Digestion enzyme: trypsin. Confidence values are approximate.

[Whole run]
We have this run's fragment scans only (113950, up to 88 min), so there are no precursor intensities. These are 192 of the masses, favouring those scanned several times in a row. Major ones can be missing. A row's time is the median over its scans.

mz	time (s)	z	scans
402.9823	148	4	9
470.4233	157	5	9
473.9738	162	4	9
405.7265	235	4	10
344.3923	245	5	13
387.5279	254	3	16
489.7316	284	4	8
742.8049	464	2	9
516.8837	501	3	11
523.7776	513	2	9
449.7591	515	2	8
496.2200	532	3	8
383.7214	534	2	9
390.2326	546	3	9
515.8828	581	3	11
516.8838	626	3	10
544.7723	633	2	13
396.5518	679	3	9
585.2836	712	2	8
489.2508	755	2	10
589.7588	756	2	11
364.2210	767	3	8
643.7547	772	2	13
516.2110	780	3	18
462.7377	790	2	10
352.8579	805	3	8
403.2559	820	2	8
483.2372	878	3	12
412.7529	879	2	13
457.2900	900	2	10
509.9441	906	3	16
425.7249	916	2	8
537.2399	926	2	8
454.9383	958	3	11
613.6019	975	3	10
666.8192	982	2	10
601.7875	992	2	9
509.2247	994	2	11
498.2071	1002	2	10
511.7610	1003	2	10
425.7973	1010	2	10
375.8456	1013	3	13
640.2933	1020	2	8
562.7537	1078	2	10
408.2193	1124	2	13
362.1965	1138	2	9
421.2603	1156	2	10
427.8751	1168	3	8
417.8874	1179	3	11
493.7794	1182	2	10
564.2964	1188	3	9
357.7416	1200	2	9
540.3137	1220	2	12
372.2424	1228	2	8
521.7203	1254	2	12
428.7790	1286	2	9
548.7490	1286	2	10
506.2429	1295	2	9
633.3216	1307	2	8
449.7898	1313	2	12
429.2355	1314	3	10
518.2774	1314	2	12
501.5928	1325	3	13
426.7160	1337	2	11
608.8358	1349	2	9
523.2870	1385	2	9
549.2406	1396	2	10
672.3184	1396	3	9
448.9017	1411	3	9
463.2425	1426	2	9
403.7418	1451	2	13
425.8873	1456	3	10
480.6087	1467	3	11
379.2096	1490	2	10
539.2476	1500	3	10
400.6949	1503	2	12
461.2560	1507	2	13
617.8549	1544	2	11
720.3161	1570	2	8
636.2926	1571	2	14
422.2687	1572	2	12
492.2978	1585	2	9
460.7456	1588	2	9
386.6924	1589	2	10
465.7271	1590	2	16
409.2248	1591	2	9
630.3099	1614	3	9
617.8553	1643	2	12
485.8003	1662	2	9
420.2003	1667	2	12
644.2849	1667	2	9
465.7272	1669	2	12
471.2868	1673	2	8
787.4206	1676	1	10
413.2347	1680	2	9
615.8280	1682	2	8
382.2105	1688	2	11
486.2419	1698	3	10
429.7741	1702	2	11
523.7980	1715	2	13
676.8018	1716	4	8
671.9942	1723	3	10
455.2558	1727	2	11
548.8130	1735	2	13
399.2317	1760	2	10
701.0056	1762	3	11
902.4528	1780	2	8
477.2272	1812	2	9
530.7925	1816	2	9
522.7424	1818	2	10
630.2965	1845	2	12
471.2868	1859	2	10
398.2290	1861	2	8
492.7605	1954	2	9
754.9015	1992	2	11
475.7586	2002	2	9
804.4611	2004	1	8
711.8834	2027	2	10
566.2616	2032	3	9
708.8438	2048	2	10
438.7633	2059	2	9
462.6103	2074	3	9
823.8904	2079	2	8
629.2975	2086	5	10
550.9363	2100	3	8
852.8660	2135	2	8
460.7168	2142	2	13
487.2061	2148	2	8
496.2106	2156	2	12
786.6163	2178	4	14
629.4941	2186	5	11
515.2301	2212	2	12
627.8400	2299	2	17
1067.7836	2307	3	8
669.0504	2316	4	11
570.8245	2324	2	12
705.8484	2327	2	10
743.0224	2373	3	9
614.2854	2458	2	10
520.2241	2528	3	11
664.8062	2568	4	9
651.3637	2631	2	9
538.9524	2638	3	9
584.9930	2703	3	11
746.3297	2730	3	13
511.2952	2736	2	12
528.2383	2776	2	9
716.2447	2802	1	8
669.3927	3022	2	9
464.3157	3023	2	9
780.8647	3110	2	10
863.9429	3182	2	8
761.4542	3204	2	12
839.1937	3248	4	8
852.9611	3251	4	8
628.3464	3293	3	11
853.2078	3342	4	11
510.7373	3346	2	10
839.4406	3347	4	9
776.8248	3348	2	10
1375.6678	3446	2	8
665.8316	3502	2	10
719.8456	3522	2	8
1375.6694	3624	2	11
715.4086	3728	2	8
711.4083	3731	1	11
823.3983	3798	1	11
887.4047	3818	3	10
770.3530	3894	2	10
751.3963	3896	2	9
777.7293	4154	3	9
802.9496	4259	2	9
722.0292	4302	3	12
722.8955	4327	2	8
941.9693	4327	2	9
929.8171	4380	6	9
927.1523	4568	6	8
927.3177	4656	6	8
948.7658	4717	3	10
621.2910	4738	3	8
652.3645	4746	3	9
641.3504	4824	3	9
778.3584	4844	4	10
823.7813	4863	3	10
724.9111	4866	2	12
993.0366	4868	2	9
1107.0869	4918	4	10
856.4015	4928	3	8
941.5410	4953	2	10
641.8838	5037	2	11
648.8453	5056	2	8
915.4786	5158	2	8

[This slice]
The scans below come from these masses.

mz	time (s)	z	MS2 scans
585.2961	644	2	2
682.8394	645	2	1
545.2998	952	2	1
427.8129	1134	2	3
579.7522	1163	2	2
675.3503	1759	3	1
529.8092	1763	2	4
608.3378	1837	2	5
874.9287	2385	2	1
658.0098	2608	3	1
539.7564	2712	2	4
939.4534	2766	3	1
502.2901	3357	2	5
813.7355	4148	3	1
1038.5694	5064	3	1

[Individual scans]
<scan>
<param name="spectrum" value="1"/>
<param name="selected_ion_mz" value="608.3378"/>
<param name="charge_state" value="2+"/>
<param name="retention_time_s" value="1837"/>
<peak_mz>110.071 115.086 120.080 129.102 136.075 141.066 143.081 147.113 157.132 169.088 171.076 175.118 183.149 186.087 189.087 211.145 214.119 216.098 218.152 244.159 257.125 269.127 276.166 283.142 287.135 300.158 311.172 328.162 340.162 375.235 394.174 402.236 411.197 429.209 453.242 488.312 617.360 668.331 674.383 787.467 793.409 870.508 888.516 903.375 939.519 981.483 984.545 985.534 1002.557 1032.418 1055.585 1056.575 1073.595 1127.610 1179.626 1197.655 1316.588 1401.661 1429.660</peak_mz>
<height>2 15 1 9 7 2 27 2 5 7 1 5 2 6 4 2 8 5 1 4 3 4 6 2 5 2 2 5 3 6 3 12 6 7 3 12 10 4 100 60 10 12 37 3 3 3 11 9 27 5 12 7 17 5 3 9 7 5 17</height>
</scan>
Suggested sequence: AAANTLGELVTR (confidence 0.99)
Peaks accounted for:
ion	m/z
a2	115.086
b2	143.081
y1	175.118
internal AN	186.087
b3	214.119
internal NT	216.098
internal AAN	257.125
y2	276.166
internal ANT	287.135
internal LGE	300.158
b4	328.162
y3	375.235
b5-H2O	411.197
b5	429.209
y5	617.360
y6	674.383
y7	787.467
y8-H2O	870.508
y8	888.516
y9-H2O	984.545
y9-NH3	985.534
y9	1002.557
y10-H2O	1055.585
y10-NH3	1056.575
y10	1073.595
y11-NH3	1127.610

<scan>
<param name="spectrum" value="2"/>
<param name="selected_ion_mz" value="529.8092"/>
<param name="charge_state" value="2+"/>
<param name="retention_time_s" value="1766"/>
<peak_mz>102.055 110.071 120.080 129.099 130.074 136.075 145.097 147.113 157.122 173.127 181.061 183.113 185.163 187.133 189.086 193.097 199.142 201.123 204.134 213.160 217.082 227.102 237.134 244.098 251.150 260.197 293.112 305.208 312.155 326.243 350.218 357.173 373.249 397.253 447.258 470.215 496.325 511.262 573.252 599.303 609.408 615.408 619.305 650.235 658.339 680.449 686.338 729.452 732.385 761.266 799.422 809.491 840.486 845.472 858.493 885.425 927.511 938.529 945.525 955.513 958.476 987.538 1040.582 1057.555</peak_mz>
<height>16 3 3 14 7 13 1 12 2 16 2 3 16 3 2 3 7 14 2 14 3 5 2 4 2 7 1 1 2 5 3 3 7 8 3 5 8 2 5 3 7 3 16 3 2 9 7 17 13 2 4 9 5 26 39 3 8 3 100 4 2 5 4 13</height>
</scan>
Suggested sequence: ISENELLIK (confidence 0.99)
Peaks accounted for:
ion	m/z
immonium E	102.055
y1	147.113
a2	173.127
b2-H2O	183.113
internal SE-CO	189.086
b2	201.123
internal SE	217.082
y2	260.197
b3-H2O	312.155
b5	573.252
y5	615.408
a6	658.339
b6	686.338
y6	729.452
b7	799.422
y7-H2O	840.486
y7	858.493
y8-H2O	927.511
y8	945.525

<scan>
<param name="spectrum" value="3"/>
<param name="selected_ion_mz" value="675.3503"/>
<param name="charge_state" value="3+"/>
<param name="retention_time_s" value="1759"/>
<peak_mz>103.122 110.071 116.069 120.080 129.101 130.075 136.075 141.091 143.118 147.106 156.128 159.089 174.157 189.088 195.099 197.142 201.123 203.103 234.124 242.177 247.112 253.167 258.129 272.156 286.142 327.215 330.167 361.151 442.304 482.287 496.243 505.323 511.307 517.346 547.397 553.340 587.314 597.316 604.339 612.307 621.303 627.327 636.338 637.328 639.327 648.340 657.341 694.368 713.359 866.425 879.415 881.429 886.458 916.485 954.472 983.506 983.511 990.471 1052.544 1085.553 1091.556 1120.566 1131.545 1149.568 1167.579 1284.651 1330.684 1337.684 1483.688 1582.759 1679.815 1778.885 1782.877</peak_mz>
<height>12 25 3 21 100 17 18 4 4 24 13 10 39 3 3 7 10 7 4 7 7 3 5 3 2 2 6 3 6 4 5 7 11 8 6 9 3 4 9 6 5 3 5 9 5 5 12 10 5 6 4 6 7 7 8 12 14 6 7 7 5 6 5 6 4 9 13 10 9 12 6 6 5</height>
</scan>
Suggested sequence: no confident match

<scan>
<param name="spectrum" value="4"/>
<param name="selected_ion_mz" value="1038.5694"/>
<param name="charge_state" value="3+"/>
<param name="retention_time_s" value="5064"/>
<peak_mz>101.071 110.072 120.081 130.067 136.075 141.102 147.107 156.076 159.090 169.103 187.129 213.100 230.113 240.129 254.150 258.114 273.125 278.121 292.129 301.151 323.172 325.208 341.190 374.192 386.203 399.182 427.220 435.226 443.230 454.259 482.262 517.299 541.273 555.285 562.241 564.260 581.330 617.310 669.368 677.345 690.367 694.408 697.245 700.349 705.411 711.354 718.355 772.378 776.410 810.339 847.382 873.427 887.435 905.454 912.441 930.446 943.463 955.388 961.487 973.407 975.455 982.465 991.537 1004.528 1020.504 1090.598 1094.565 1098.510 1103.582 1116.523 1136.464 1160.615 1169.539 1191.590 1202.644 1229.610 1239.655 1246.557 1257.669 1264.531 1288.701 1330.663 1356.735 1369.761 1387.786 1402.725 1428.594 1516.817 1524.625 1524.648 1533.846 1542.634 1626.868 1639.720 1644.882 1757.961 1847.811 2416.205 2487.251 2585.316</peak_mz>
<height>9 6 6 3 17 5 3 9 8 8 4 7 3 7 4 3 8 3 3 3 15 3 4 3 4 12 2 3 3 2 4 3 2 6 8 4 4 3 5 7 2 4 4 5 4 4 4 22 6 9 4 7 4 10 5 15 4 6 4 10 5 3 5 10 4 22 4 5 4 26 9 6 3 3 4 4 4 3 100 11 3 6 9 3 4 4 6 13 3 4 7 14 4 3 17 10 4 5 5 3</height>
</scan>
Suggested sequence: SGQIGILANHVPTVEQLVPGVVEVLEGSGSK (confidence 0.99)
Peaks accounted for:
ion	m/z
immonium Q	101.071
immonium H	110.072
internal VPG	254.150
b3	273.125
b4	386.203
internal PTVE	427.220
y5	435.226
b5	443.230
internal PGVVE	482.262
y6	564.260
internal PGVVEV	581.330
y7	677.345
y8	776.410
y9-H2O	887.435
y9	905.454
b10	991.537
y10	1004.528
b11	1090.598
y11	1103.582
y12	1160.615
y13-H2O	1239.655
y13	1257.669
b13	1288.701
y14	1356.735
b14-H2O	1369.761
b14	1387.786
b15	1516.817
b16-H2O	1626.868
b16	1644.882
b17	1757.961

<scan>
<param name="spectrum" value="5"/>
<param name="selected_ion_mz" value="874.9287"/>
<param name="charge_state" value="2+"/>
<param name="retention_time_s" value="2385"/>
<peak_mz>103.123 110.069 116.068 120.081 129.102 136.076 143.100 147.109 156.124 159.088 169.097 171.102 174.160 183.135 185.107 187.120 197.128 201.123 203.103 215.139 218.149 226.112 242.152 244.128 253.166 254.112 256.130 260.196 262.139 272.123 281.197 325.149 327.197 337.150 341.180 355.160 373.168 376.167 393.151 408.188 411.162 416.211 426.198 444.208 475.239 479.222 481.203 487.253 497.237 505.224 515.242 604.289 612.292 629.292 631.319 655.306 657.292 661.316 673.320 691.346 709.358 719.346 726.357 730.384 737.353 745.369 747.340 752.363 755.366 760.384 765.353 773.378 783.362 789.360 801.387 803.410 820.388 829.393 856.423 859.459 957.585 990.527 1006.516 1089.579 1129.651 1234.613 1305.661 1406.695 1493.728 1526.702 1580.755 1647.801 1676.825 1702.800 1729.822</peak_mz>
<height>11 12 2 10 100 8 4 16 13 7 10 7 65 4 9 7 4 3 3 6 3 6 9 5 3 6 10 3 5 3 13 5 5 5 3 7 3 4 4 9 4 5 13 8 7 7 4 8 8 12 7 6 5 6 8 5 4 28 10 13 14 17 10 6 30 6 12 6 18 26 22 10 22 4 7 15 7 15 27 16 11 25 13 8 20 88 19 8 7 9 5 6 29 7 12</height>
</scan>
Suggested sequence: APSSTAPMFVVGVNEDK (confidence 0.99)
Peaks accounted for:
ion	m/z
immonium F	120.081
y1-H2O	129.102
b2	169.097
y2-H2O	244.128
internal PSS-H2O	254.112
b3	256.130
y2	262.139
internal PSS	272.123
b4-H2O	325.149
y3-H2O	373.168
internal PMF	376.167
a5	416.211
b5-H2O	426.198
b5	444.208
internal PMFV	475.239
a6	487.253
b6-H2O	497.237
y4	505.224
b6	515.242
y5	604.289
b7	612.292
y6	661.316
y7	760.384
y8	859.459
y9	1006.516
y11	1234.613
y12	1305.661
y13	1406.695
y14	1493.728
y15	1580.755

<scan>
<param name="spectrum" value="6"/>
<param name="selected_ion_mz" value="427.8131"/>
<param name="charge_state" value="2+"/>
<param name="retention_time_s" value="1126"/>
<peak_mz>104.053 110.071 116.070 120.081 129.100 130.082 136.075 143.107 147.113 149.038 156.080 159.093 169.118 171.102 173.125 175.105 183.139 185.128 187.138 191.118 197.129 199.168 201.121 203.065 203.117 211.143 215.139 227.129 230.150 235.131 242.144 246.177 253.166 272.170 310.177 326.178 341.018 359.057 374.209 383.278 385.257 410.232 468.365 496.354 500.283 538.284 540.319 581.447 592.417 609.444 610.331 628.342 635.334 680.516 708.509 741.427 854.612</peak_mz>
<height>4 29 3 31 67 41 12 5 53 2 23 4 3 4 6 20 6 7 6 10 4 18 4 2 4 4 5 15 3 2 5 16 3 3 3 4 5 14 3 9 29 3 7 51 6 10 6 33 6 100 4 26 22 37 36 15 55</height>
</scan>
Suggested sequence: RIILLVK (confidence 0.60)
Peaks accounted for:
ion	m/z
y1	147.113
y2	246.177
b2-NH3	253.166
b3	383.278
a4	468.365
b4	496.354
a5	581.447
b5-NH3	592.417
b5	609.444
a6	680.516
b6	708.509
precursor	854.612

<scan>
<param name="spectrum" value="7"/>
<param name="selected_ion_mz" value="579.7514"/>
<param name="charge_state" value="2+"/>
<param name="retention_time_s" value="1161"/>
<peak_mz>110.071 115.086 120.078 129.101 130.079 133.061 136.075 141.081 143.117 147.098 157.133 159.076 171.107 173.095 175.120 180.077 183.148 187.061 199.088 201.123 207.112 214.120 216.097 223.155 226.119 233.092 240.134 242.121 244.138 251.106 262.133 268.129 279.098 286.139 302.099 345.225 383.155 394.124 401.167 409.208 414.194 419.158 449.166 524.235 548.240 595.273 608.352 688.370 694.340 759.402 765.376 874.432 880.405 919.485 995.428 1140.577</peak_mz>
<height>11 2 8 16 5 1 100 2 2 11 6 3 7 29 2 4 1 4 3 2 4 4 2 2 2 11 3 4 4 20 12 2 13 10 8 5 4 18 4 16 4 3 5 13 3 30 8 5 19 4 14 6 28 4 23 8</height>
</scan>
Suggested sequence: YDDAVADFDK (confidence 0.99)
Peaks accounted for:
ion	m/z
y1-H2O	129.101
immonium Y	136.075
a2	251.106
b2	279.098
internal DAV	286.139
internal DDA	302.099
b3	394.124
internal DDAV	401.167
y3	409.208
internal ADFD	449.166
y4	524.235
y5	595.273
y6	694.340
y7	765.376
y8	880.405
y9	995.428

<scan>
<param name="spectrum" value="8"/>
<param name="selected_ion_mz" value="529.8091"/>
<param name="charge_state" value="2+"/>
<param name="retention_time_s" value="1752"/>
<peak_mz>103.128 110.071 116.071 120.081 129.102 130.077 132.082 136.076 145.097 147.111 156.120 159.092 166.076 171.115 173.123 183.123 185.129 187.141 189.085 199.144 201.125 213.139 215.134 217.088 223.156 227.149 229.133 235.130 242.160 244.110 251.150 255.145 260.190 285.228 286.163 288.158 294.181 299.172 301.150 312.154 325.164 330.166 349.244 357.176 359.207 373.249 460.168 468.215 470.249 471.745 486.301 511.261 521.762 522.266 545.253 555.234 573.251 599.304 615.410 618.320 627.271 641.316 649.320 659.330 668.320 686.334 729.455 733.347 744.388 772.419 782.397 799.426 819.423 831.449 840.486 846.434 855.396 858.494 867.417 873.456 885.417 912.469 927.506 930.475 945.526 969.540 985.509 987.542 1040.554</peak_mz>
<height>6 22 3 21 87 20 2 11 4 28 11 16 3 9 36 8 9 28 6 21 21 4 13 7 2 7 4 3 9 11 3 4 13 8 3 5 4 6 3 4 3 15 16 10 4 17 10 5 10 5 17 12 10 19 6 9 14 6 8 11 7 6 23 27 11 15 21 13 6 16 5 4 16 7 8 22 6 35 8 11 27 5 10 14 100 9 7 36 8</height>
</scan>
The same precursor as scan 2 and at about the same time. Shared peaks include scan 2's b5, b6, b7, y1, y5, y6, y7 and y8.
Suggested sequence: ISENELLIK (confidence 0.99)
Peaks accounted for:
ion	m/z
y1-H2O	129.102
y1	147.111
b2	201.125
b3-H2O	312.154
b3	330.166
internal NEL	357.176
internal SENE	460.168
a5	545.253
b5-H2O	555.234
b5	573.251
y5	615.410
b6-H2O	668.320
b6	686.334
y6	729.455
b7-NH3	782.397
b7	799.426
y7-H2O	840.486
y7	858.494
y8-H2O	927.506
y8	945.526

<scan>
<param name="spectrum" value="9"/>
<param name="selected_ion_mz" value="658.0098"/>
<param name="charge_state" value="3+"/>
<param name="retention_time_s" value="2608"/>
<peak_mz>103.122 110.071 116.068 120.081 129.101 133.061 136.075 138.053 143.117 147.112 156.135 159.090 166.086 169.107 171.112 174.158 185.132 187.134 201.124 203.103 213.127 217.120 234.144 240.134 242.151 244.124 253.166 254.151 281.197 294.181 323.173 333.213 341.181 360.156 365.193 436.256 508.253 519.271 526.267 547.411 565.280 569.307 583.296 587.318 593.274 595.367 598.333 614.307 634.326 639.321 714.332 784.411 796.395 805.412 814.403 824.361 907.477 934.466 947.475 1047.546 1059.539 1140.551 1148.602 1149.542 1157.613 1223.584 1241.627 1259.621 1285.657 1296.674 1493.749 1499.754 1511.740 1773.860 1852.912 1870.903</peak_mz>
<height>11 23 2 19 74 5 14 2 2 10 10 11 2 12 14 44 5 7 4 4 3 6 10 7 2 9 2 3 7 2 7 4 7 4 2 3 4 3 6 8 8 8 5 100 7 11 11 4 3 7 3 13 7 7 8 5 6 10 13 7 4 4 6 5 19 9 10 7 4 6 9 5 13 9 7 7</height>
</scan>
Suggested sequence: TPFDPKHTIESTFHVSK as its M+1 isotope (confidence 0.90)
Peaks accounted for:
ion	m/z
immonium H	110.071
immonium F	120.081
y1-H2O	129.101
y1	147.112
a2	171.112
y2-NH3	217.120
y2	234.144
y3	333.213
b9++	519.271
y11-H2O++	634.326
y7	805.412
y8	934.466
y9	1047.546
y10	1148.602
b10-NH3	1149.542
y11	1285.657
y13-NH3	1493.749
y16-NH3	1852.912

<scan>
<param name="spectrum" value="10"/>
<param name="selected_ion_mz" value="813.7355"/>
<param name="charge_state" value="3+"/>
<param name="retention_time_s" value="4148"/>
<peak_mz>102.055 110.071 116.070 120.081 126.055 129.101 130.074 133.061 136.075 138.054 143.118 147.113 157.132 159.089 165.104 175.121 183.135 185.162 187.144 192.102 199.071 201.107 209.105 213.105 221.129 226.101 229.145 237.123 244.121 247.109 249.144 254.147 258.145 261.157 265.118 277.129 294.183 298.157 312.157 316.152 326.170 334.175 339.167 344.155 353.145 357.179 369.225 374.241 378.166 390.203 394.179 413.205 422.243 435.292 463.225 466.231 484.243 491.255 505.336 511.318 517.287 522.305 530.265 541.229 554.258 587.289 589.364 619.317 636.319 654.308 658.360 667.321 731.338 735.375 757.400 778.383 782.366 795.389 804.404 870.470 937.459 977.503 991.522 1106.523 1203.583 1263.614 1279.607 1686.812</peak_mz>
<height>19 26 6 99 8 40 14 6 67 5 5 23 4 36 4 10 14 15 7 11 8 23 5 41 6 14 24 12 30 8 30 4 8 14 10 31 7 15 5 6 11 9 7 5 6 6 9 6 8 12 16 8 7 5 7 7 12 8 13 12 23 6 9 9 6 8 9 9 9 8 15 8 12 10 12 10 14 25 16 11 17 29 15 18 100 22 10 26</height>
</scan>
Suggested sequence: YTFEIVPDISAPN(deam)AFDHVFQK (confidence 0.95)
Peaks accounted for:
ion	m/z
immonium E	102.055
immonium H	110.071
immonium F	120.081
y1-H2O	129.101
immonium Y	136.075
y1	147.113
a2	237.123
b2-H2O	247.109
y2-NH3	258.145
y4++	261.157
b2	265.118
internal VPD	312.157
internal DIS	316.152
internal PDI	326.170
internal TFE	378.166
internal FEI	390.203
b3-H2O	394.179
internal PDIS	413.205
y3	422.243
internal PDISA	484.243
b4	541.229
b5	654.308
y5	658.360
b6-H2O	735.375
y14++	795.389
y9	1106.523
y10	1203.583
y15	1686.812

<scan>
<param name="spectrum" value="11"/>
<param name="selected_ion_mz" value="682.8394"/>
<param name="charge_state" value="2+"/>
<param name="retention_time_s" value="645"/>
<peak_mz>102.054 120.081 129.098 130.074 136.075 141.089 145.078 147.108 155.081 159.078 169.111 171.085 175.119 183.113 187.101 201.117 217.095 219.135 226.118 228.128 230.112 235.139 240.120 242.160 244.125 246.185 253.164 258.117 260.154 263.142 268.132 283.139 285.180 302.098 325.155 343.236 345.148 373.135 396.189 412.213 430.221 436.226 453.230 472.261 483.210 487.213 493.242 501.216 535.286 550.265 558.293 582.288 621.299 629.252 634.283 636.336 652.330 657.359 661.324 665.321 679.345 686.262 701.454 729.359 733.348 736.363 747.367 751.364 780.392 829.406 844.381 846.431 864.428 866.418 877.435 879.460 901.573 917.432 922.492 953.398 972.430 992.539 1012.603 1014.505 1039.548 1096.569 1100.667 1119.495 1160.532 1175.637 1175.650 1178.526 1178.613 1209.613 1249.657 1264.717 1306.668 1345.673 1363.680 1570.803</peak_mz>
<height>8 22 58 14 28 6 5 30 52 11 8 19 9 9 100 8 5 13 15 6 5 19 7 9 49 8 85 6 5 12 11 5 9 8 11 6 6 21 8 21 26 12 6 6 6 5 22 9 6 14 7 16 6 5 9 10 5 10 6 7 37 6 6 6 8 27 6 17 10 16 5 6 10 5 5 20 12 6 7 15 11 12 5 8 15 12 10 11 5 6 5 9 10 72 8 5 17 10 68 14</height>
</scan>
Suggested sequence: DAGEIKDDGAFVK (confidence 0.90)
Peaks accounted for:
ion	m/z
immonium E	102.054
immonium F	120.081
a2	159.078
y2	246.185
b4	373.135
y6	636.336
y7-H2O	733.348
y7	751.364
b8	844.381
y8	879.460
b10	972.430
y9	992.539
b11	1119.495
y11	1178.613
y12	1249.657

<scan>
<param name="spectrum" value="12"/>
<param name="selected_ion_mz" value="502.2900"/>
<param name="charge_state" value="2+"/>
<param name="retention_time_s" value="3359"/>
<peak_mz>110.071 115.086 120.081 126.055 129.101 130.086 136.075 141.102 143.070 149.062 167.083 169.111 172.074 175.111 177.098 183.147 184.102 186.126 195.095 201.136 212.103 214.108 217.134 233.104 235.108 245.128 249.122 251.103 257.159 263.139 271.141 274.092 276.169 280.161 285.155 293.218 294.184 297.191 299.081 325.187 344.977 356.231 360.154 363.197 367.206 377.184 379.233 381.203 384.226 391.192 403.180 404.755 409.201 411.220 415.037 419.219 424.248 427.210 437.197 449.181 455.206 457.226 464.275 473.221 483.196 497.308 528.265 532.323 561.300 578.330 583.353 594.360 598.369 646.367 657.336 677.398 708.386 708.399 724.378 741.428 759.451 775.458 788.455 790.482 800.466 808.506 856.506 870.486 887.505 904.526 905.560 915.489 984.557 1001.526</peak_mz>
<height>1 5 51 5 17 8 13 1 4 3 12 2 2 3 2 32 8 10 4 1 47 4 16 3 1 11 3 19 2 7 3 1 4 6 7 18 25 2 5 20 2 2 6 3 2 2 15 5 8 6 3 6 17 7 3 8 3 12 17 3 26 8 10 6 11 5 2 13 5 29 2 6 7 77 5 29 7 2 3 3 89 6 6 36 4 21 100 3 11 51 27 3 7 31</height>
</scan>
Suggested sequence: FPLNIRPF (confidence 0.98)
Peaks accounted for:
ion	m/z
immonium F	120.081
a2	217.134
b2	245.128
y2	263.139
internal PLN	325.187
y4	532.323
y5	646.367
y6	759.451
y7	856.506

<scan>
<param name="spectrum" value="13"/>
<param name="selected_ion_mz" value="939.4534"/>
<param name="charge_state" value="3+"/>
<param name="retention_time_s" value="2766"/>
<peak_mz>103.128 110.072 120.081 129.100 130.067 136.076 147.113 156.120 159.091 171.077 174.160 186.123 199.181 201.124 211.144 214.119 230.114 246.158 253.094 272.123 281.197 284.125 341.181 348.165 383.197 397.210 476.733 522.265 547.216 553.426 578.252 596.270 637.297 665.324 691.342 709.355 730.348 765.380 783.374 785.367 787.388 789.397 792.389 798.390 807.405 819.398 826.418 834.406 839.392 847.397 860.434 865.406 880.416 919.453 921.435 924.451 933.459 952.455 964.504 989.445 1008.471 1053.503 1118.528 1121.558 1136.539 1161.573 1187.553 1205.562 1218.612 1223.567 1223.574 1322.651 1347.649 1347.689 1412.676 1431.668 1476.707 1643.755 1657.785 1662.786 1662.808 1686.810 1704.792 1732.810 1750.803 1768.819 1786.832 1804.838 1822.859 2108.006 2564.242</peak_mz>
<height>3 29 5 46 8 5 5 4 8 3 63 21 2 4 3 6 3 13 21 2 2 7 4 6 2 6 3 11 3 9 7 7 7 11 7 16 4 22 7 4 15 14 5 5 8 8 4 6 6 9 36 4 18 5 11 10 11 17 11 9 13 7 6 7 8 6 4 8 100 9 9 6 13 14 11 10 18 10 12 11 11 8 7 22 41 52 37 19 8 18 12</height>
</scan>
Suggested sequence: HDLETLGWTTSVEEPLQDKDFEAR (confidence 0.99)
Peaks accounted for:
ion	m/z
immonium H	110.072
immonium F	120.081
immonium W	159.091
internal PL	211.144
y2	246.158
b2	253.094
b3-H2O	348.165
y6++	383.197
b8++	476.733
y4	522.265
b5-H2O	578.252
b5	596.270
y5	637.297
y11-H2O++	665.324
b6-H2O	691.342
b6	709.355
y12-NH3++	730.348
y6	765.380
b15-H2O++	839.392
y7	880.416
y16-NH3++	924.451
precursor-H2O+++	933.459
b8	952.455
y8	1008.471
b9	1053.503
y9	1121.558
b10-H2O	1136.539
y20++	1161.573
y10	1218.612
b11-H2O	1223.567
b12-H2O	1322.651
y11	1347.649
y12	1476.707
y14	1662.786
y18	2108.006
y22	2564.242

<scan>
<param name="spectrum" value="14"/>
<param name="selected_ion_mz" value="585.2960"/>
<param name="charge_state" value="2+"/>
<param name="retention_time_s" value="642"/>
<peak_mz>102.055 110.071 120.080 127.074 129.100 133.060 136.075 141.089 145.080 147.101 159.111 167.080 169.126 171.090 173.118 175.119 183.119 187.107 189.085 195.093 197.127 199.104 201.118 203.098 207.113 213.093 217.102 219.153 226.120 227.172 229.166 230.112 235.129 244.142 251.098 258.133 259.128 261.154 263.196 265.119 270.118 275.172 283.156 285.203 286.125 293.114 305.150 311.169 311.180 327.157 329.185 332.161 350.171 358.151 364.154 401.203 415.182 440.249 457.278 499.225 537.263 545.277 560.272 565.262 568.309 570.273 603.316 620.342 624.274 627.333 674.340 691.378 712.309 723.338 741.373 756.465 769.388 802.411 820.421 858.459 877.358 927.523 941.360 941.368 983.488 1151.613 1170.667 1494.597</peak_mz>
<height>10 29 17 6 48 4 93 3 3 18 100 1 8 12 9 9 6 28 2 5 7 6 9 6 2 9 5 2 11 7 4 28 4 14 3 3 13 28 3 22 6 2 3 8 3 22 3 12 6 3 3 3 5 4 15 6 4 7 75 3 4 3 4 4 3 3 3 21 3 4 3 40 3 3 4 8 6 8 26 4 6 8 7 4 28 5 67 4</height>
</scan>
Suggested sequence: SVYEAYPVNK (confidence 0.99)
Peaks accounted for:
ion	m/z
immonium E	102.055
immonium Y	136.075
a2	159.111
b2	187.107
internal PV	197.127
y2	261.154
internal YE-CO	265.119
internal YE	293.114
b3-H2O	332.161
b3	350.171
internal YEA	364.154
y4-NH3	440.249
y4	457.278
y5-NH3	603.316
y5	620.342
y6	691.378
y7-H2O	802.411
y7	820.421
y8	983.488

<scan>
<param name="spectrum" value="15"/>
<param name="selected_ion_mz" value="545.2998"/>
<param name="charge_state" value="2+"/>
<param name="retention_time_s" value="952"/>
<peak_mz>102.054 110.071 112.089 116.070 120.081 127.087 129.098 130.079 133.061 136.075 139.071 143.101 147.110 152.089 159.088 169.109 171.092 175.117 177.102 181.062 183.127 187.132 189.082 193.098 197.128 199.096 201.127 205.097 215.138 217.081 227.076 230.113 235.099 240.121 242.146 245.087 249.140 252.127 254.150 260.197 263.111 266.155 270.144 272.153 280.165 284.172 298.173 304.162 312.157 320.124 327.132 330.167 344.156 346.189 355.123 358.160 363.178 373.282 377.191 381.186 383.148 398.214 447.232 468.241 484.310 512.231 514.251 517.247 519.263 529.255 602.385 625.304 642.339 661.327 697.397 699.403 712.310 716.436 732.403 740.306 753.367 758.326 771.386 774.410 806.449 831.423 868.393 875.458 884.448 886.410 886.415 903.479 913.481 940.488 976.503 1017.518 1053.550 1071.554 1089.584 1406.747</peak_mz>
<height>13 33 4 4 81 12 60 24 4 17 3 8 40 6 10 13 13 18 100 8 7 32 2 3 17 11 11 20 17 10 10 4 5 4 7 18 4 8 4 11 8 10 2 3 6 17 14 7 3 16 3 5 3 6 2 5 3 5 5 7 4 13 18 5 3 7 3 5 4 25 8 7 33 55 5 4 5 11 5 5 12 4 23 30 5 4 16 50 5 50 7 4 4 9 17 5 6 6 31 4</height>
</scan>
Suggested sequence: LTTLDVTGNR (confidence 0.99)
Peaks accounted for:
ion	m/z
y1	175.117
b2-H2O	197.128
b2	215.138
b3-H2O	298.173
y3	346.189
y4	447.232
y6	661.327
y7	774.410
y8	875.458
y9	976.503
precursor	1089.584
Another precursor seems to contribute: GFDELMNHK/2 at m/z 545.75, with b2 205.097, y2 284.172, b3 320.124, y3 398.214, y4 529.255, y5 642.339, y6 771.386, y7 886.410

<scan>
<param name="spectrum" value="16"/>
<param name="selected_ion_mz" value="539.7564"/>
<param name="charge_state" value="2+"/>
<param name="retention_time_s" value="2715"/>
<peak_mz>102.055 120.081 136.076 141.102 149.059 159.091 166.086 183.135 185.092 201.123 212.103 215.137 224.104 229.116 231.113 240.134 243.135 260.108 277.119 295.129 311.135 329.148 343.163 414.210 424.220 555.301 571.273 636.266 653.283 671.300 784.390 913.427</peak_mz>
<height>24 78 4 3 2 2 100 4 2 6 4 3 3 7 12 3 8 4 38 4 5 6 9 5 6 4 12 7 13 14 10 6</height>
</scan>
Suggested sequence: LDNPSGSLEF (confidence 0.99)
Peaks accounted for:
ion	m/z
immonium E	102.055
immonium F	120.081
y1	166.086
internal PS	185.092
a2	201.123
internal NP	212.103
b2	229.116
internal LE	243.135
y2-H2O	277.119
y2	295.129
internal PSGS	329.148
b3	343.163
internal PSGSLE	571.273
b7-H2O	653.283
b7	671.300
b8	784.390
b9	913.427

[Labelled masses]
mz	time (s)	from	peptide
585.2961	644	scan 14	SVYEAYPVNK
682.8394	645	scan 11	DAGEIKDDGAFVK
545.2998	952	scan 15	LTTLDVTGNR
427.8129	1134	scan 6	RIILLVK (uncertain)
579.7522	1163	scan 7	YDDAVADFDK
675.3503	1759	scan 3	unlabelled
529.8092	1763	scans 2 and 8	ISENELLIK
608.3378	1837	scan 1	AAANTLGELVTR
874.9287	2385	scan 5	APSSTAPMFVVGVNEDK
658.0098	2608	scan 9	TPFDPKHTIESTFHVSK as its M+1 isotope
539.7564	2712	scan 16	LDNPSGSLEF
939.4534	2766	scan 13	HDLETLGWTTSVEEPLQDKDFEAR
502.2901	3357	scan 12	FPLNIRPF
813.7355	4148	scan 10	YTFEIVPDISAPN(deam)AFDHVFQK
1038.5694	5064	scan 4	SGQIGILANHVPTVEQLVPGVVEVLEGSGSK